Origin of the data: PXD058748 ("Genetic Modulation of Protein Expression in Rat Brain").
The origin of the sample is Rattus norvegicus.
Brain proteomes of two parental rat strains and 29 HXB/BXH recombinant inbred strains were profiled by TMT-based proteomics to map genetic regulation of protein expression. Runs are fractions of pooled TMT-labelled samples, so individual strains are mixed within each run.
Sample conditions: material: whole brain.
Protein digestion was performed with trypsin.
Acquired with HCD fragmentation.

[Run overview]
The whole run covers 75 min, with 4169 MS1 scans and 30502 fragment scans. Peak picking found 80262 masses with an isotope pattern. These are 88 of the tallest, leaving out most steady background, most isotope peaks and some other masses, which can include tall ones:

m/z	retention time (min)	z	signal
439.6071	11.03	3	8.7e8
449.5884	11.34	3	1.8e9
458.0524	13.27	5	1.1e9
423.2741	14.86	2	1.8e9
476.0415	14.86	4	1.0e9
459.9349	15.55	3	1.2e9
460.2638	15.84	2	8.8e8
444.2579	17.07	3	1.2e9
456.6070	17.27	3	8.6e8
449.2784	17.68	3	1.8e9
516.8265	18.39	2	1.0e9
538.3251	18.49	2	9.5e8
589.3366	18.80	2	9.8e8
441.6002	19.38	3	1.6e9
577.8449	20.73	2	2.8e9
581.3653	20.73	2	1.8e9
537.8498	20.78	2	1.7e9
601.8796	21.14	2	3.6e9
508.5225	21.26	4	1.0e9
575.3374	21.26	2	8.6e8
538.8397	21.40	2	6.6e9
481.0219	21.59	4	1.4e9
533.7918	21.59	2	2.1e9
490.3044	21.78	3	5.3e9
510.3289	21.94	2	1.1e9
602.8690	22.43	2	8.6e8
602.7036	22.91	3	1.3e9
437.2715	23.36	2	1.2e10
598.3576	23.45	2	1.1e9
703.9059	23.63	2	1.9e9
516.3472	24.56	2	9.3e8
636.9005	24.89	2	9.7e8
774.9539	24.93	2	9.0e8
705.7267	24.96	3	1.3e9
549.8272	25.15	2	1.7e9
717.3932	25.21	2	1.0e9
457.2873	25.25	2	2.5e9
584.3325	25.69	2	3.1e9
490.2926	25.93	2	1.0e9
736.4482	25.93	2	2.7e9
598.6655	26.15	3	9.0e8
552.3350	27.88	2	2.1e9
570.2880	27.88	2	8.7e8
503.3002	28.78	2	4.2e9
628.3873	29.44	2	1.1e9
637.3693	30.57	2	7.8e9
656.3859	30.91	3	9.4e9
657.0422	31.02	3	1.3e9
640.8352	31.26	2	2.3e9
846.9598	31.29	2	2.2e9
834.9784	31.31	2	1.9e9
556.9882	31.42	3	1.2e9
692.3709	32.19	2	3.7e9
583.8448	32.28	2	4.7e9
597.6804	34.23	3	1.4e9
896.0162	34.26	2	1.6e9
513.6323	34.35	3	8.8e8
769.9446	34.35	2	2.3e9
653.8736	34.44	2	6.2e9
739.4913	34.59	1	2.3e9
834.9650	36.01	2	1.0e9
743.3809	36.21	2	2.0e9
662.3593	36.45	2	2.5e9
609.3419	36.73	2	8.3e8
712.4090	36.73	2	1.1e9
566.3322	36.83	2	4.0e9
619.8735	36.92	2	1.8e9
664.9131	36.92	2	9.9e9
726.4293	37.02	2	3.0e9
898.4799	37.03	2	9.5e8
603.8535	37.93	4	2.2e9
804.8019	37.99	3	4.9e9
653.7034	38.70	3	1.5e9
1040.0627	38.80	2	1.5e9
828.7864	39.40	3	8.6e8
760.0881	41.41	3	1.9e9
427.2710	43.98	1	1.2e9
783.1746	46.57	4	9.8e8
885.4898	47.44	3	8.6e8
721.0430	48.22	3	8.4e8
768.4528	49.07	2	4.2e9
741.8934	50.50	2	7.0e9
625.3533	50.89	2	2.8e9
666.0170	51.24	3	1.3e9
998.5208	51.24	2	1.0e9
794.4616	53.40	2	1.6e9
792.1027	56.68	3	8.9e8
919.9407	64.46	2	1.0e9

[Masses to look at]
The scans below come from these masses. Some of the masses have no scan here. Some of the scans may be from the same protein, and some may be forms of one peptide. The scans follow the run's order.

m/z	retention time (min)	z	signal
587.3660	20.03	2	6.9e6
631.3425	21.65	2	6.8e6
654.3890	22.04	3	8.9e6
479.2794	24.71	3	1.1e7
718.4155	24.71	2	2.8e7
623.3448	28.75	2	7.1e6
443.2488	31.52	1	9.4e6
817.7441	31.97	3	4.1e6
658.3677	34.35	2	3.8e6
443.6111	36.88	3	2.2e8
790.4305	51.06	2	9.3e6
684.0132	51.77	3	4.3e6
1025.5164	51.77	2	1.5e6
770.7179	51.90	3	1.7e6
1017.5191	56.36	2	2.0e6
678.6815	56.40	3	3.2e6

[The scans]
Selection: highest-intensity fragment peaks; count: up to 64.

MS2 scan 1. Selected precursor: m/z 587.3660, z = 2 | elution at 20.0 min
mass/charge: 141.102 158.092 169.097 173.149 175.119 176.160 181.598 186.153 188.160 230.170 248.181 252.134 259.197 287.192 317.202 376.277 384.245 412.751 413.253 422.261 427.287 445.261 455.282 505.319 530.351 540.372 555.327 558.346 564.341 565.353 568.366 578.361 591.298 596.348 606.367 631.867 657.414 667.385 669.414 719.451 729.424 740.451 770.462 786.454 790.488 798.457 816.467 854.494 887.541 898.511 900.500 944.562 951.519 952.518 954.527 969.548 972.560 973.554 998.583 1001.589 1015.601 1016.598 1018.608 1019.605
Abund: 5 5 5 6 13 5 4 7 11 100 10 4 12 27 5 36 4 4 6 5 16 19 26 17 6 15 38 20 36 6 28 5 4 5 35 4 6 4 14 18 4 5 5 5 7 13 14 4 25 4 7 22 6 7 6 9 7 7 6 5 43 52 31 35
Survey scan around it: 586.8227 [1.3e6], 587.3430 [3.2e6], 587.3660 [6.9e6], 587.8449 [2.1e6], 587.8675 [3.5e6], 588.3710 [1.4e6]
Annotation: 376.277 y1 +K[+229.1629], 505.319 y2 +E, 606.367 y3 +T, 719.451 y4 +L, 790.488 y5 +A, 887.541 y6 +P, 287.192 b1 +[+229.1629]-G, 384.245 b2 +P, 455.282 b3 +A, 568.366 b4 +L, 669.414 b5 +T, 798.457 b6 +E, 259.197 a1, 427.287 a3, 540.372 a4, 770.462 a6, 578.361 prec-H2O^2+, 230.170 tag ion
Assignment: [+229.1629]-GPALTEK[+229.1629]
Posterior probability: 99%
Other candidates: -

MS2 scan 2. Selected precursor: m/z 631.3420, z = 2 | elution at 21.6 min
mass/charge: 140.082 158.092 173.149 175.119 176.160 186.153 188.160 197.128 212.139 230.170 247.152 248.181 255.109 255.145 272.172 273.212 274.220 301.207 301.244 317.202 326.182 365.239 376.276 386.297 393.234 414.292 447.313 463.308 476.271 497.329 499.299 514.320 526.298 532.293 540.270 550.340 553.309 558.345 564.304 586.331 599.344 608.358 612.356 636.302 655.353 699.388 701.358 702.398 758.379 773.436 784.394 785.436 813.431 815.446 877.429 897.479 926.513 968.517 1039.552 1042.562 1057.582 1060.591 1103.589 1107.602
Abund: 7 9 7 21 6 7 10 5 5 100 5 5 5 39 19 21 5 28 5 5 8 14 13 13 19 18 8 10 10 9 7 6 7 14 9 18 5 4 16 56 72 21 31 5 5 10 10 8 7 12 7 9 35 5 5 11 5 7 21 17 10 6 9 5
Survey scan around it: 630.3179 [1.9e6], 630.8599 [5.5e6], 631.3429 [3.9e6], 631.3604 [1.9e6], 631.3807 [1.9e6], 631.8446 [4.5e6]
Annotation: 175.119 y1 +R, 272.172 y2 +P, 499.299 y4 +NL, 586.331 y5 +S, 701.358 y6 +D, 301.207 b1 +[+229.1629]-A, 414.292 b2 +L, 877.429 b6, 158.092 y1-NH3, 255.145 y2-NH3, 784.394 y7-CH4SO, 897.479 y8-CH4SO, 497.329 b3-CH4SO, 612.356 b4-CH4SO, 699.388 b5-CH4SO, 813.431 b6-CH4SO, 926.513 b7-CH4SO, 273.212 a1, 386.297 a2, 599.344 prec-CH4SO^2+, 230.170 tag ion
Assignment: [+229.1629]-ALM[+15.9949]DSNLPR
Posterior probability: 99%
Other candidates: -

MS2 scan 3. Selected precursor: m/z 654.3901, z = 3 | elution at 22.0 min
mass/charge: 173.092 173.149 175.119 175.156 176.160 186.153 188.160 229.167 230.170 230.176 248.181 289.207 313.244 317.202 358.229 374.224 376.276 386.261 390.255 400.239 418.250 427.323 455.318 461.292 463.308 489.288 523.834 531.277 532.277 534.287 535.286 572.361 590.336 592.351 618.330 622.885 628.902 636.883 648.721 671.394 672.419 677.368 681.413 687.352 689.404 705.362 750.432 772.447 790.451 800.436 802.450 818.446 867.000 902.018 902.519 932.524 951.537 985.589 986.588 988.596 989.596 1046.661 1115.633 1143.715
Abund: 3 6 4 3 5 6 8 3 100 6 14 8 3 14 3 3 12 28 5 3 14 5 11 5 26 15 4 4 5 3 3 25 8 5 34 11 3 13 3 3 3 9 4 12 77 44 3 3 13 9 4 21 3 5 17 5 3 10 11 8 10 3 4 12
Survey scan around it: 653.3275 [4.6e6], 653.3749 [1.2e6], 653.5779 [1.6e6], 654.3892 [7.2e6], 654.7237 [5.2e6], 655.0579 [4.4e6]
Annotation: 376.276 y1 +K[+229.1629], 463.308 y2 +S, 592.351 y3 +E, 689.404 y4 +P, 1046.661 y5 +K[+229.1629], 523.834 y5^2+, 1143.715 y6 +P, 572.361 y6^2+, 628.902 y7^2+ +L, 672.419 y8^2+ +S, 317.202 b1 +[+229.1629]-S, 418.250 b2 +T, 489.288 b3 +A, 618.330 b4 +E, 705.362 b5 +S, 818.446 b6 +L, 636.883 b8^2+ +PK[+229.1629], 671.394 y4-H2O, 400.239 b2-H2O, 687.352 b5-H2O, 800.436 b6-H2O, 289.207 a1, 390.255 a2, 461.292 a3, 590.336 a4, 677.368 a5, 790.451 a6, 173.092 internal TA, 427.323 internal PK[+229.1629]-CO, 455.318 internal PK[+229.1629], 681.413 internal PK[+229.1629]PE, 230.170 tag ion
Assignment: [+229.1629]-STAESLPK[+229.1629]PESK[+229.1629]
Posterior probability: 99%
Other candidates: -

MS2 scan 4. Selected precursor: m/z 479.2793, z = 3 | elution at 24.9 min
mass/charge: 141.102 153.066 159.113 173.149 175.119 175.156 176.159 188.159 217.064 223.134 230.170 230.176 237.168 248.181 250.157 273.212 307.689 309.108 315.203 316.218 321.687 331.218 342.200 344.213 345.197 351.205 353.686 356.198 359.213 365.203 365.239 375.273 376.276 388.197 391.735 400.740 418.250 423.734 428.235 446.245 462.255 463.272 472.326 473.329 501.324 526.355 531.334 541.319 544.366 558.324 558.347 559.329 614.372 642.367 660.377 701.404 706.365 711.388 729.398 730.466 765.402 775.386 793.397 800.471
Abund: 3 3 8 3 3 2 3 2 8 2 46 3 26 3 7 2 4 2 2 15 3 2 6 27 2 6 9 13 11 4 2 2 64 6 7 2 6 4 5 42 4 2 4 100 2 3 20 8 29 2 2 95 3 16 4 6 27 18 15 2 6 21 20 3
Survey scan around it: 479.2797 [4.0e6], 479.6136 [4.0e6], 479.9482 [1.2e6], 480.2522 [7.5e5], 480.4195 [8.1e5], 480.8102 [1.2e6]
Annotation: 376.276 y1 +K[+229.1629], 473.329 y2 +P, 237.168 y2^2+, 544.366 y3 +A, 730.466 y5 +SV, 359.213 b1 +[+229.1629]-E, 446.245 b2 +S, 559.329 b3 +L, 706.365 b4 +M[+15.9949], 793.397 b5 +S, 526.355 y3-H2O, 428.235 b2-H2O, 541.319 b3-H2O, 642.367 b4-CH4SO, 729.398 b5-CH4SO, 775.386 b5-H2O, 331.218 a1, 418.250 a2, 531.334 a3, 765.402 a5, 230.170 tag ion
Assignment: [+229.1629]-ESLM[+15.9949]SVAPK[+229.1629]
Posterior probability: 99%
Other candidates: -

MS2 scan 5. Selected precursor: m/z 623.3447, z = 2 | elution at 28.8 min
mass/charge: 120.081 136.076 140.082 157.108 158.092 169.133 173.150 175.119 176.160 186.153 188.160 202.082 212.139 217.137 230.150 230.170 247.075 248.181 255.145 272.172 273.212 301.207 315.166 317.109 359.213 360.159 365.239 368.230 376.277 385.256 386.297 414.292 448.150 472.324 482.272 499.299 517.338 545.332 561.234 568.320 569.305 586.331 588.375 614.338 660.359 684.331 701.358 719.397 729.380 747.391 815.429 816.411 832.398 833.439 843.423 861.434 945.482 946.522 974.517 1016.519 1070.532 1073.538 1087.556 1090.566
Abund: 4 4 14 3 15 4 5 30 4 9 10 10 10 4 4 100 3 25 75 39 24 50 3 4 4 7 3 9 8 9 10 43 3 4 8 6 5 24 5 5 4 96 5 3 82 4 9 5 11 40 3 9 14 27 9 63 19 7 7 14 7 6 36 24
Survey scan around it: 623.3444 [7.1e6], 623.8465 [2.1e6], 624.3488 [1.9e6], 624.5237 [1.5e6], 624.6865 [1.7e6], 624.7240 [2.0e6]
Compared with scan 2, this peptide measures about 15.99 Da lighter. Shared peaks include that scan's b1, b2, y1, y2, y4, y5 and y6. Moved by the same mass: scan 2's b6 to 861.434.
Annotation: 175.119 y1 +R, 272.172 y2 +P, 385.256 y3 +L, 499.299 y4 +N, 586.331 y5 +S, 701.358 y6 +D, 832.398 y7 +M, 945.482 y8 +L, 301.207 b1 +[+229.1629]-A, 414.292 b2 +L, 545.332 b3 +M, 660.359 b4 +D, 747.391 b5 +S, 861.434 b6 +N, 974.517 b7 +L, 157.108 y1-H2O, 158.092 y1-NH3, 255.145 y2-NH3, 368.230 y3-NH3, 482.272 y4-NH3, 568.320 y5-H2O, 569.305 y5-NH3, 684.331 y6-NH3, 729.380 b5-H2O, 843.423 b6-H2O, 273.212 a1, 386.297 a2, 517.338 a3, 719.397 a5, 833.439 a6, 946.522 a7, 614.338 prec-H2O^2+, 202.082 internal SN, 247.075 internal MD, 315.166 internal SNL, 317.109 internal DSN, 360.159 internal LMD, 448.150 internal MDSN, 230.170 tag ion
Assignment: [+229.1629]-ALMDSNLPR
Posterior probability: 99%
Other candidates: -

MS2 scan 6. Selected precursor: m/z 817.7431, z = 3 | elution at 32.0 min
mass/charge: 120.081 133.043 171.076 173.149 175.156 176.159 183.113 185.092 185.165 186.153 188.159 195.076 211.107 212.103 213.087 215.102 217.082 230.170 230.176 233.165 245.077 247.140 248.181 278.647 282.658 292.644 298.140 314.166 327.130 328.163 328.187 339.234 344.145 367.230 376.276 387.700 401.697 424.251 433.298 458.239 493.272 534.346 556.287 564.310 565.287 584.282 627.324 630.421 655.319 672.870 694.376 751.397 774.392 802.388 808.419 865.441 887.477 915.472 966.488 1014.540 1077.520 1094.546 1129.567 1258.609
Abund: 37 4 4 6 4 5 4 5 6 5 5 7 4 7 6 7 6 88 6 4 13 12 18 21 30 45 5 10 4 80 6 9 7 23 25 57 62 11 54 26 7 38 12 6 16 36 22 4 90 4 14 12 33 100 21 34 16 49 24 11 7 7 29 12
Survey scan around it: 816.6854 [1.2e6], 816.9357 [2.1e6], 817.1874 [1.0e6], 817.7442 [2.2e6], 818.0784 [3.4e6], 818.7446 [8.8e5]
Annotation: 376.276 y1 +K[+229.1629], 433.298 y2 +G, 534.346 y3 +T, 694.376 y4 +C[+57.0215], 751.397 y5 +G, 808.419 y6 +G, 865.441 y7 +G, 966.488 y8 +T, 1094.546 y9 +Q, 367.230 b1 +[+229.1629]-H, 424.251 b2 +G, 584.282 b3 +C[+57.0215], 292.644 b3^2+, 655.319 b4 +A, 328.163 b4^2+, 802.388 b5 +F, 401.697 b5^2+, 915.472 b6 +L, 458.239 b6^2+, 1014.540 b7 +V, 1129.567 b8 +D, 565.287 b8^2+, 1258.609 b9 +E, 1077.520 y9-NH3, 339.234 a1, 556.287 a3, 627.324 a4, 774.392 a5, 887.477 a6, 215.102 internal VD, 217.082 internal DE-CO, 245.077 internal DE, 328.187 internal LVD, 344.145 internal VDE, 120.081 imm(F), 133.043 imm(C(cam)), 230.170 tag ion
Assignment: [+229.1629]-HGC[+57.0215]AFLVDEVQTGGGC[+57.0215]TGK[+229.1629]
Posterior probability: 99%
Other candidates: -

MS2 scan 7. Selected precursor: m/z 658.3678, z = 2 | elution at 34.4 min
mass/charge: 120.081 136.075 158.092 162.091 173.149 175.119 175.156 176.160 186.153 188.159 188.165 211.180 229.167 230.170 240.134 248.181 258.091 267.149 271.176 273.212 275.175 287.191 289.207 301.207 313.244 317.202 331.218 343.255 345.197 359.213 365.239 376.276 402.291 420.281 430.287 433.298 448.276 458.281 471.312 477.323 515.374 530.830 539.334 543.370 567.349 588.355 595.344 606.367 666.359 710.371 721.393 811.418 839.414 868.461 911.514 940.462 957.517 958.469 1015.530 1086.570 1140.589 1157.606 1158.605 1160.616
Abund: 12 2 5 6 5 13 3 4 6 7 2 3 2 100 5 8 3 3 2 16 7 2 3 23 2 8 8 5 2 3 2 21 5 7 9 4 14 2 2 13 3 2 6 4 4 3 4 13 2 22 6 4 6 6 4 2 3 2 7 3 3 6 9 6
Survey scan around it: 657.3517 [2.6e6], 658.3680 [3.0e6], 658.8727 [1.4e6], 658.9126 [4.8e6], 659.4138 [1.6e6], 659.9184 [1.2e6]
Annotation: 376.276 y1 +K[+229.1629], 477.323 y2 +T, 606.367 y3 +E, 721.393 y4 +D, 868.461 y5 +F, 1015.530 y6 +F, 301.207 b1 +[+229.1629]-A, 448.276 b2 +F, 595.344 b3 +F, 710.371 b4 +D, 839.414 b5 +E, 940.462 b6 +T, 588.355 y3-H2O, 273.212 a1, 420.281 a2, 567.349 a3, 811.418 a5, 120.081 imm(F), 230.170 tag ion
Assignment: [+229.1629]-AFFDETK[+229.1629]
Posterior probability: 99%
Other candidates: -

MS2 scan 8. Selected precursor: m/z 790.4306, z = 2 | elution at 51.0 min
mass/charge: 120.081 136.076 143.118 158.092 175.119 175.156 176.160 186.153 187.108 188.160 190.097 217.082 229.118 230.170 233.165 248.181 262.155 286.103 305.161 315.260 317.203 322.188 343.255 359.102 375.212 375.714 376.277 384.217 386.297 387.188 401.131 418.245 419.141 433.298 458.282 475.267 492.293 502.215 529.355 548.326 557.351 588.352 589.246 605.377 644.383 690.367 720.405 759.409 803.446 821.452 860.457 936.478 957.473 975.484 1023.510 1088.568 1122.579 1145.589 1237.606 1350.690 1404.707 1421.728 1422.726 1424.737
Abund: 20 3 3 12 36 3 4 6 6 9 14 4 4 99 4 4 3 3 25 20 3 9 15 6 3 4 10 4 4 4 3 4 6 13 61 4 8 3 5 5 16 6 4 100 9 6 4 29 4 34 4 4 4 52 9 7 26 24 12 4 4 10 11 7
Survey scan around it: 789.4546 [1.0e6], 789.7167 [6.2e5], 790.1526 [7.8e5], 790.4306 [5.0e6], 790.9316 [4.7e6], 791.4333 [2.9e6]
Annotation: 175.119 y1 +R, 322.188 y2 +F, 492.293 y4 +GI, 605.377 y5 +L, 720.405 y6 +D, 821.452 y7 +T, 936.478 y8 +D, 1023.510 y9 +S, 1122.579 y10 +V, 1237.606 y11 +D, 343.255 b1 +[+229.1629]-I, 458.282 b2 +D, 557.351 b3 +V, 644.383 b4 +S, 759.409 b5 +D, 860.457 b6 +T, 975.484 b7 +D, 1088.568 b8 +L, 1145.589 b9 +G, 158.092 y1-NH3, 305.161 y2-NH3, 418.245 y3-NH3, 475.267 y4-NH3, 588.352 y5-NH3, 803.446 y7-H2O, 957.473 b7-H2O, 315.260 a1, 529.355 a3, 187.108 internal VS, 217.082 internal DT, 229.118 internal DL, 387.188 internal TDLG, 419.141 internal SDTD, 120.081 imm(F), 230.170 tag ion
Assignment: [+229.1629]-IDVSDTDLGIFR
Posterior probability: 99%
Other candidates: -

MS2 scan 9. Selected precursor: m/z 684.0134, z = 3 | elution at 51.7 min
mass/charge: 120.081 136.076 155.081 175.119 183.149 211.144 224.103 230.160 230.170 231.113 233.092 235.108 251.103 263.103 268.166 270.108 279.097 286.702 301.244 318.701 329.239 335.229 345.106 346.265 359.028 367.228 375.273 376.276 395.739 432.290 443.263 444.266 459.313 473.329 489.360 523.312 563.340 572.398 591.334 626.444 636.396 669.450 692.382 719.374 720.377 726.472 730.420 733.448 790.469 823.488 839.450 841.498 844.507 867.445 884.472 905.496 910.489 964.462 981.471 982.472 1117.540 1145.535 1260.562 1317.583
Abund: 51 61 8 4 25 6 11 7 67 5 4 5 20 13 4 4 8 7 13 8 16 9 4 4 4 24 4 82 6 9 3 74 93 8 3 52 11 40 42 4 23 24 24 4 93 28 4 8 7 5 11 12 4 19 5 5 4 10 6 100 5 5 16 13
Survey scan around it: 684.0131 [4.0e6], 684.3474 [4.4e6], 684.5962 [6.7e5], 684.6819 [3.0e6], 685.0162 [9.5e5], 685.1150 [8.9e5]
Annotation: 376.276 y1 +K[+229.1629], 523.312 y2 +M[+15.9949], 636.396 y3 +L, 318.701 y3^2+, 733.448 y4 +P, 367.228 y4^2+, 790.469 y5 +G, 395.739 y5^2+, 905.496 y6 +D, 329.239 b1 +[+229.1629]-V, 444.266 b2 +D, 591.334 b3 +F, 720.377 b4 +E, 867.445 b5 +F, 982.472 b6 +D, 1145.535 b7 +Y, 1260.562 b8 +D, 1317.583 b9 +G, 459.313 y2-CH4SO, 572.398 y3-CH4SO, 286.702 y3-CH4SO^2+, 669.450 y4-CH4SO, 335.229 y4-CH4SO^2+, 726.472 y5-CH4SO, 841.498 y6-CH4SO, 964.462 b6-H2O, 301.244 a1, 563.340 a3, 692.382 a4, 839.450 a5, 1117.540 a7, 155.081 internal GP, 183.149 internal PL-CO, 211.144 internal PL, 235.108 internal DF-CO, 251.103 internal DY-CO, 263.103 internal DF, 268.166 internal GPL, 270.108 internal DGP, 279.097 internal DY, 120.081 imm(F), 136.076 imm(Y), 230.170 tag ion
Assignment: [+229.1629]-VDFEFDYDGPLM[+15.9949]K[+229.1629]
Posterior probability: 99%
Other candidates: -

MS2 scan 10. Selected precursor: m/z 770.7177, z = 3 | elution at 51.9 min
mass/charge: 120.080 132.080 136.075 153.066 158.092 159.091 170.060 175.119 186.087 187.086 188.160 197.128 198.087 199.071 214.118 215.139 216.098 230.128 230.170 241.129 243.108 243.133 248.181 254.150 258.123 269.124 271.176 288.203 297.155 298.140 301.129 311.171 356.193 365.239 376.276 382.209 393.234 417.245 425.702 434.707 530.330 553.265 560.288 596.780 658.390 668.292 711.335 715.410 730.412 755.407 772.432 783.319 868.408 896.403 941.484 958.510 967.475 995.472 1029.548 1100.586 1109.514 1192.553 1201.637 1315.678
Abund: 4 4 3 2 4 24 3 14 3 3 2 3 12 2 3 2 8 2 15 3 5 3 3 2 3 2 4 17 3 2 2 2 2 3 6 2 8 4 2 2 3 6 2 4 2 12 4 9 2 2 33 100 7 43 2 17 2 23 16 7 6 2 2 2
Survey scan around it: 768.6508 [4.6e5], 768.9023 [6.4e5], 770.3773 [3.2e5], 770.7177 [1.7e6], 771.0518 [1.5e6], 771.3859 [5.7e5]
Annotation: 175.119 y1 +R, 288.203 y2 +L, 417.245 y3 +E, 530.330 y4 +L, 658.390 y5 +Q, 715.410 y6 +G, 772.432 y7 +G, 958.510 y8 +W, 1029.548 y9 +A, 1100.586 y10 +A, 1201.637 y11 +T, 1315.678 y12 +N, 393.234 b1 +[+229.1629]-Y, 553.265 b2 +C[+57.0215], 668.292 b3 +D, 783.319 b4 +D, 896.403 b5 +I, 995.472 b6 +V, 1109.514 b7 +N, 158.092 y1-NH3, 271.176 y2-NH3, 755.407 y7-NH3, 941.484 y8-NH3, 1192.553 b8-H2O, 365.239 a1, 868.408 a5, 967.475 a6, 186.087 internal GQ, 198.087 internal NT-H2O, 214.118 internal VN, 215.139 internal LE-CO, 216.098 internal NT, 230.128 internal AW-CO, 243.108 internal GGQ, 243.133 internal LE, 258.123 internal AW, 301.129 internal WGG, 356.193 internal GGQL, 136.075 imm(Y), 159.091 imm(W), 230.170 tag ion
Assignment: [+229.1629]-YC[+57.0215]DDIVNTAAWGGQLELR
Posterior probability: 99%
Other candidates: -

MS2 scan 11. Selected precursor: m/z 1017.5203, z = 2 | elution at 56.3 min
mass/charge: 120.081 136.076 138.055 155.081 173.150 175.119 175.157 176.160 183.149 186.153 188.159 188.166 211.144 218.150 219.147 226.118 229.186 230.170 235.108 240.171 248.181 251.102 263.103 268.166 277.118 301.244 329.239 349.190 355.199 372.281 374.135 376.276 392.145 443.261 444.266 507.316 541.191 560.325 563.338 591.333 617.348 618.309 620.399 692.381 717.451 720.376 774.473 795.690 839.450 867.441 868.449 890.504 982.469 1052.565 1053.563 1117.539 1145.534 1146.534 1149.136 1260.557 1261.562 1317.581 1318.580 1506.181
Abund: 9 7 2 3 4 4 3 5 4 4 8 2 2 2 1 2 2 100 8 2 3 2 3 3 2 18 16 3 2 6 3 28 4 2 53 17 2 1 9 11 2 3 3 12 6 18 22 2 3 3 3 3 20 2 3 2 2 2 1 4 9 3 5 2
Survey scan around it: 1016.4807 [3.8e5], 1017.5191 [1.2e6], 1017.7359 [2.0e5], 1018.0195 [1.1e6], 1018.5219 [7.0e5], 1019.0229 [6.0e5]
Against scan 9, the neutral mass is about 15.99 Da lighter. Shared peaks include scan 9's b3, b4, b5, b6, b7, b8, b9 and y1. Shifted by that mass: that scan's y2 to 507.316, y3 to 620.399, y4 to 717.451, y5 to 774.473.
Annotation: 376.276 y1 +K[+229.1629], 507.316 y2 +M, 620.399 y3 +L, 717.451 y4 +P, 774.473 y5 +G, 1052.565 y7 +YD, 329.239 b1 +[+229.1629]-V, 444.266 b2 +D, 591.333 b3 +F, 720.376 b4 +E, 867.441 b5 +F, 982.469 b6 +D, 1145.534 b7 +Y, 1260.557 b8 +D, 1317.581 b9 +G, 301.244 a1, 563.338 a3, 692.381 a4, 839.450 a5, 1117.539 a7, 155.081 internal GP, 183.149 internal PL-CO, 211.144 internal PL, 235.108 internal DF-CO, 263.103 internal DF, 268.166 internal GPL, 277.118 internal FE, 374.135 internal DFE-H2O, 392.145 internal DFE, 541.191 internal FDYD, 120.081 imm(F), 136.076 imm(Y), 230.170 tag ion, 868.449 b5 iso1, 1146.534 b7 iso1
Assignment: [+229.1629]-VDFEFDYDGPLMK[+229.1629]
Posterior probability: 99%
Other candidates: -

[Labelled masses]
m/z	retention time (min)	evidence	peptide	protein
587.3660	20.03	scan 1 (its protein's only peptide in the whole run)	[+229.1629]-GPALTEK[+229.1629]	Ubr1 (rests on one peptide)
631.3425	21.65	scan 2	[+229.1629]-ALM[+15.9949]DSNLPR	Htt
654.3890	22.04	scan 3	[+229.1629]-STAESLPK[+229.1629]PESK[+229.1629]	Osbp2
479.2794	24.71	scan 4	[+229.1629]-ESLM[+15.9949]SVAPK[+229.1629]	Abat
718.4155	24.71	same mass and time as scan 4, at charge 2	[+229.1629]-ESLM[+15.9949]SVAPK[+229.1629]	Abat
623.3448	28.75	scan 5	[+229.1629]-ALMDSNLPR	Htt
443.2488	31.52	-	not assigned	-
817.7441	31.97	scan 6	[+229.1629]-HGC[+57.0215]AFLVDEVQTGGGC[+57.0215]TGK[+229.1629]	Abat
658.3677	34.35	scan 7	[+229.1629]-AFFDETK[+229.1629]	Itgam
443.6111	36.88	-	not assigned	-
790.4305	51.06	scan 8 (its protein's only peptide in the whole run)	[+229.1629]-IDVSDTDLGIFR	Sidt1 (rests on one peptide)
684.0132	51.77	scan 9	[+229.1629]-VDFEFDYDGPLM[+15.9949]K[+229.1629]	Abat
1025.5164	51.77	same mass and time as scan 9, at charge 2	[+229.1629]-VDFEFDYDGPLM[+15.9949]K[+229.1629]	Abat
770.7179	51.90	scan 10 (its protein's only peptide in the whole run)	[+229.1629]-YC[+57.0215]DDIVNTAAWGGQLELR	Otud6b (rests on one peptide)
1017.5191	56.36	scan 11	[+229.1629]-VDFEFDYDGPLMK[+229.1629]	Abat
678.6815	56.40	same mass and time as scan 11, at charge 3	[+229.1629]-VDFEFDYDGPLMK[+229.1629]	Abat

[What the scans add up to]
- Scans 4, 6, 9 and 11: 3 peptides of 4-aminobutyrate aminotransferase, mitochondrial (Abat, P50554). These scans cover residues 35-47, 145-153 and 319-337 of its 500 residues.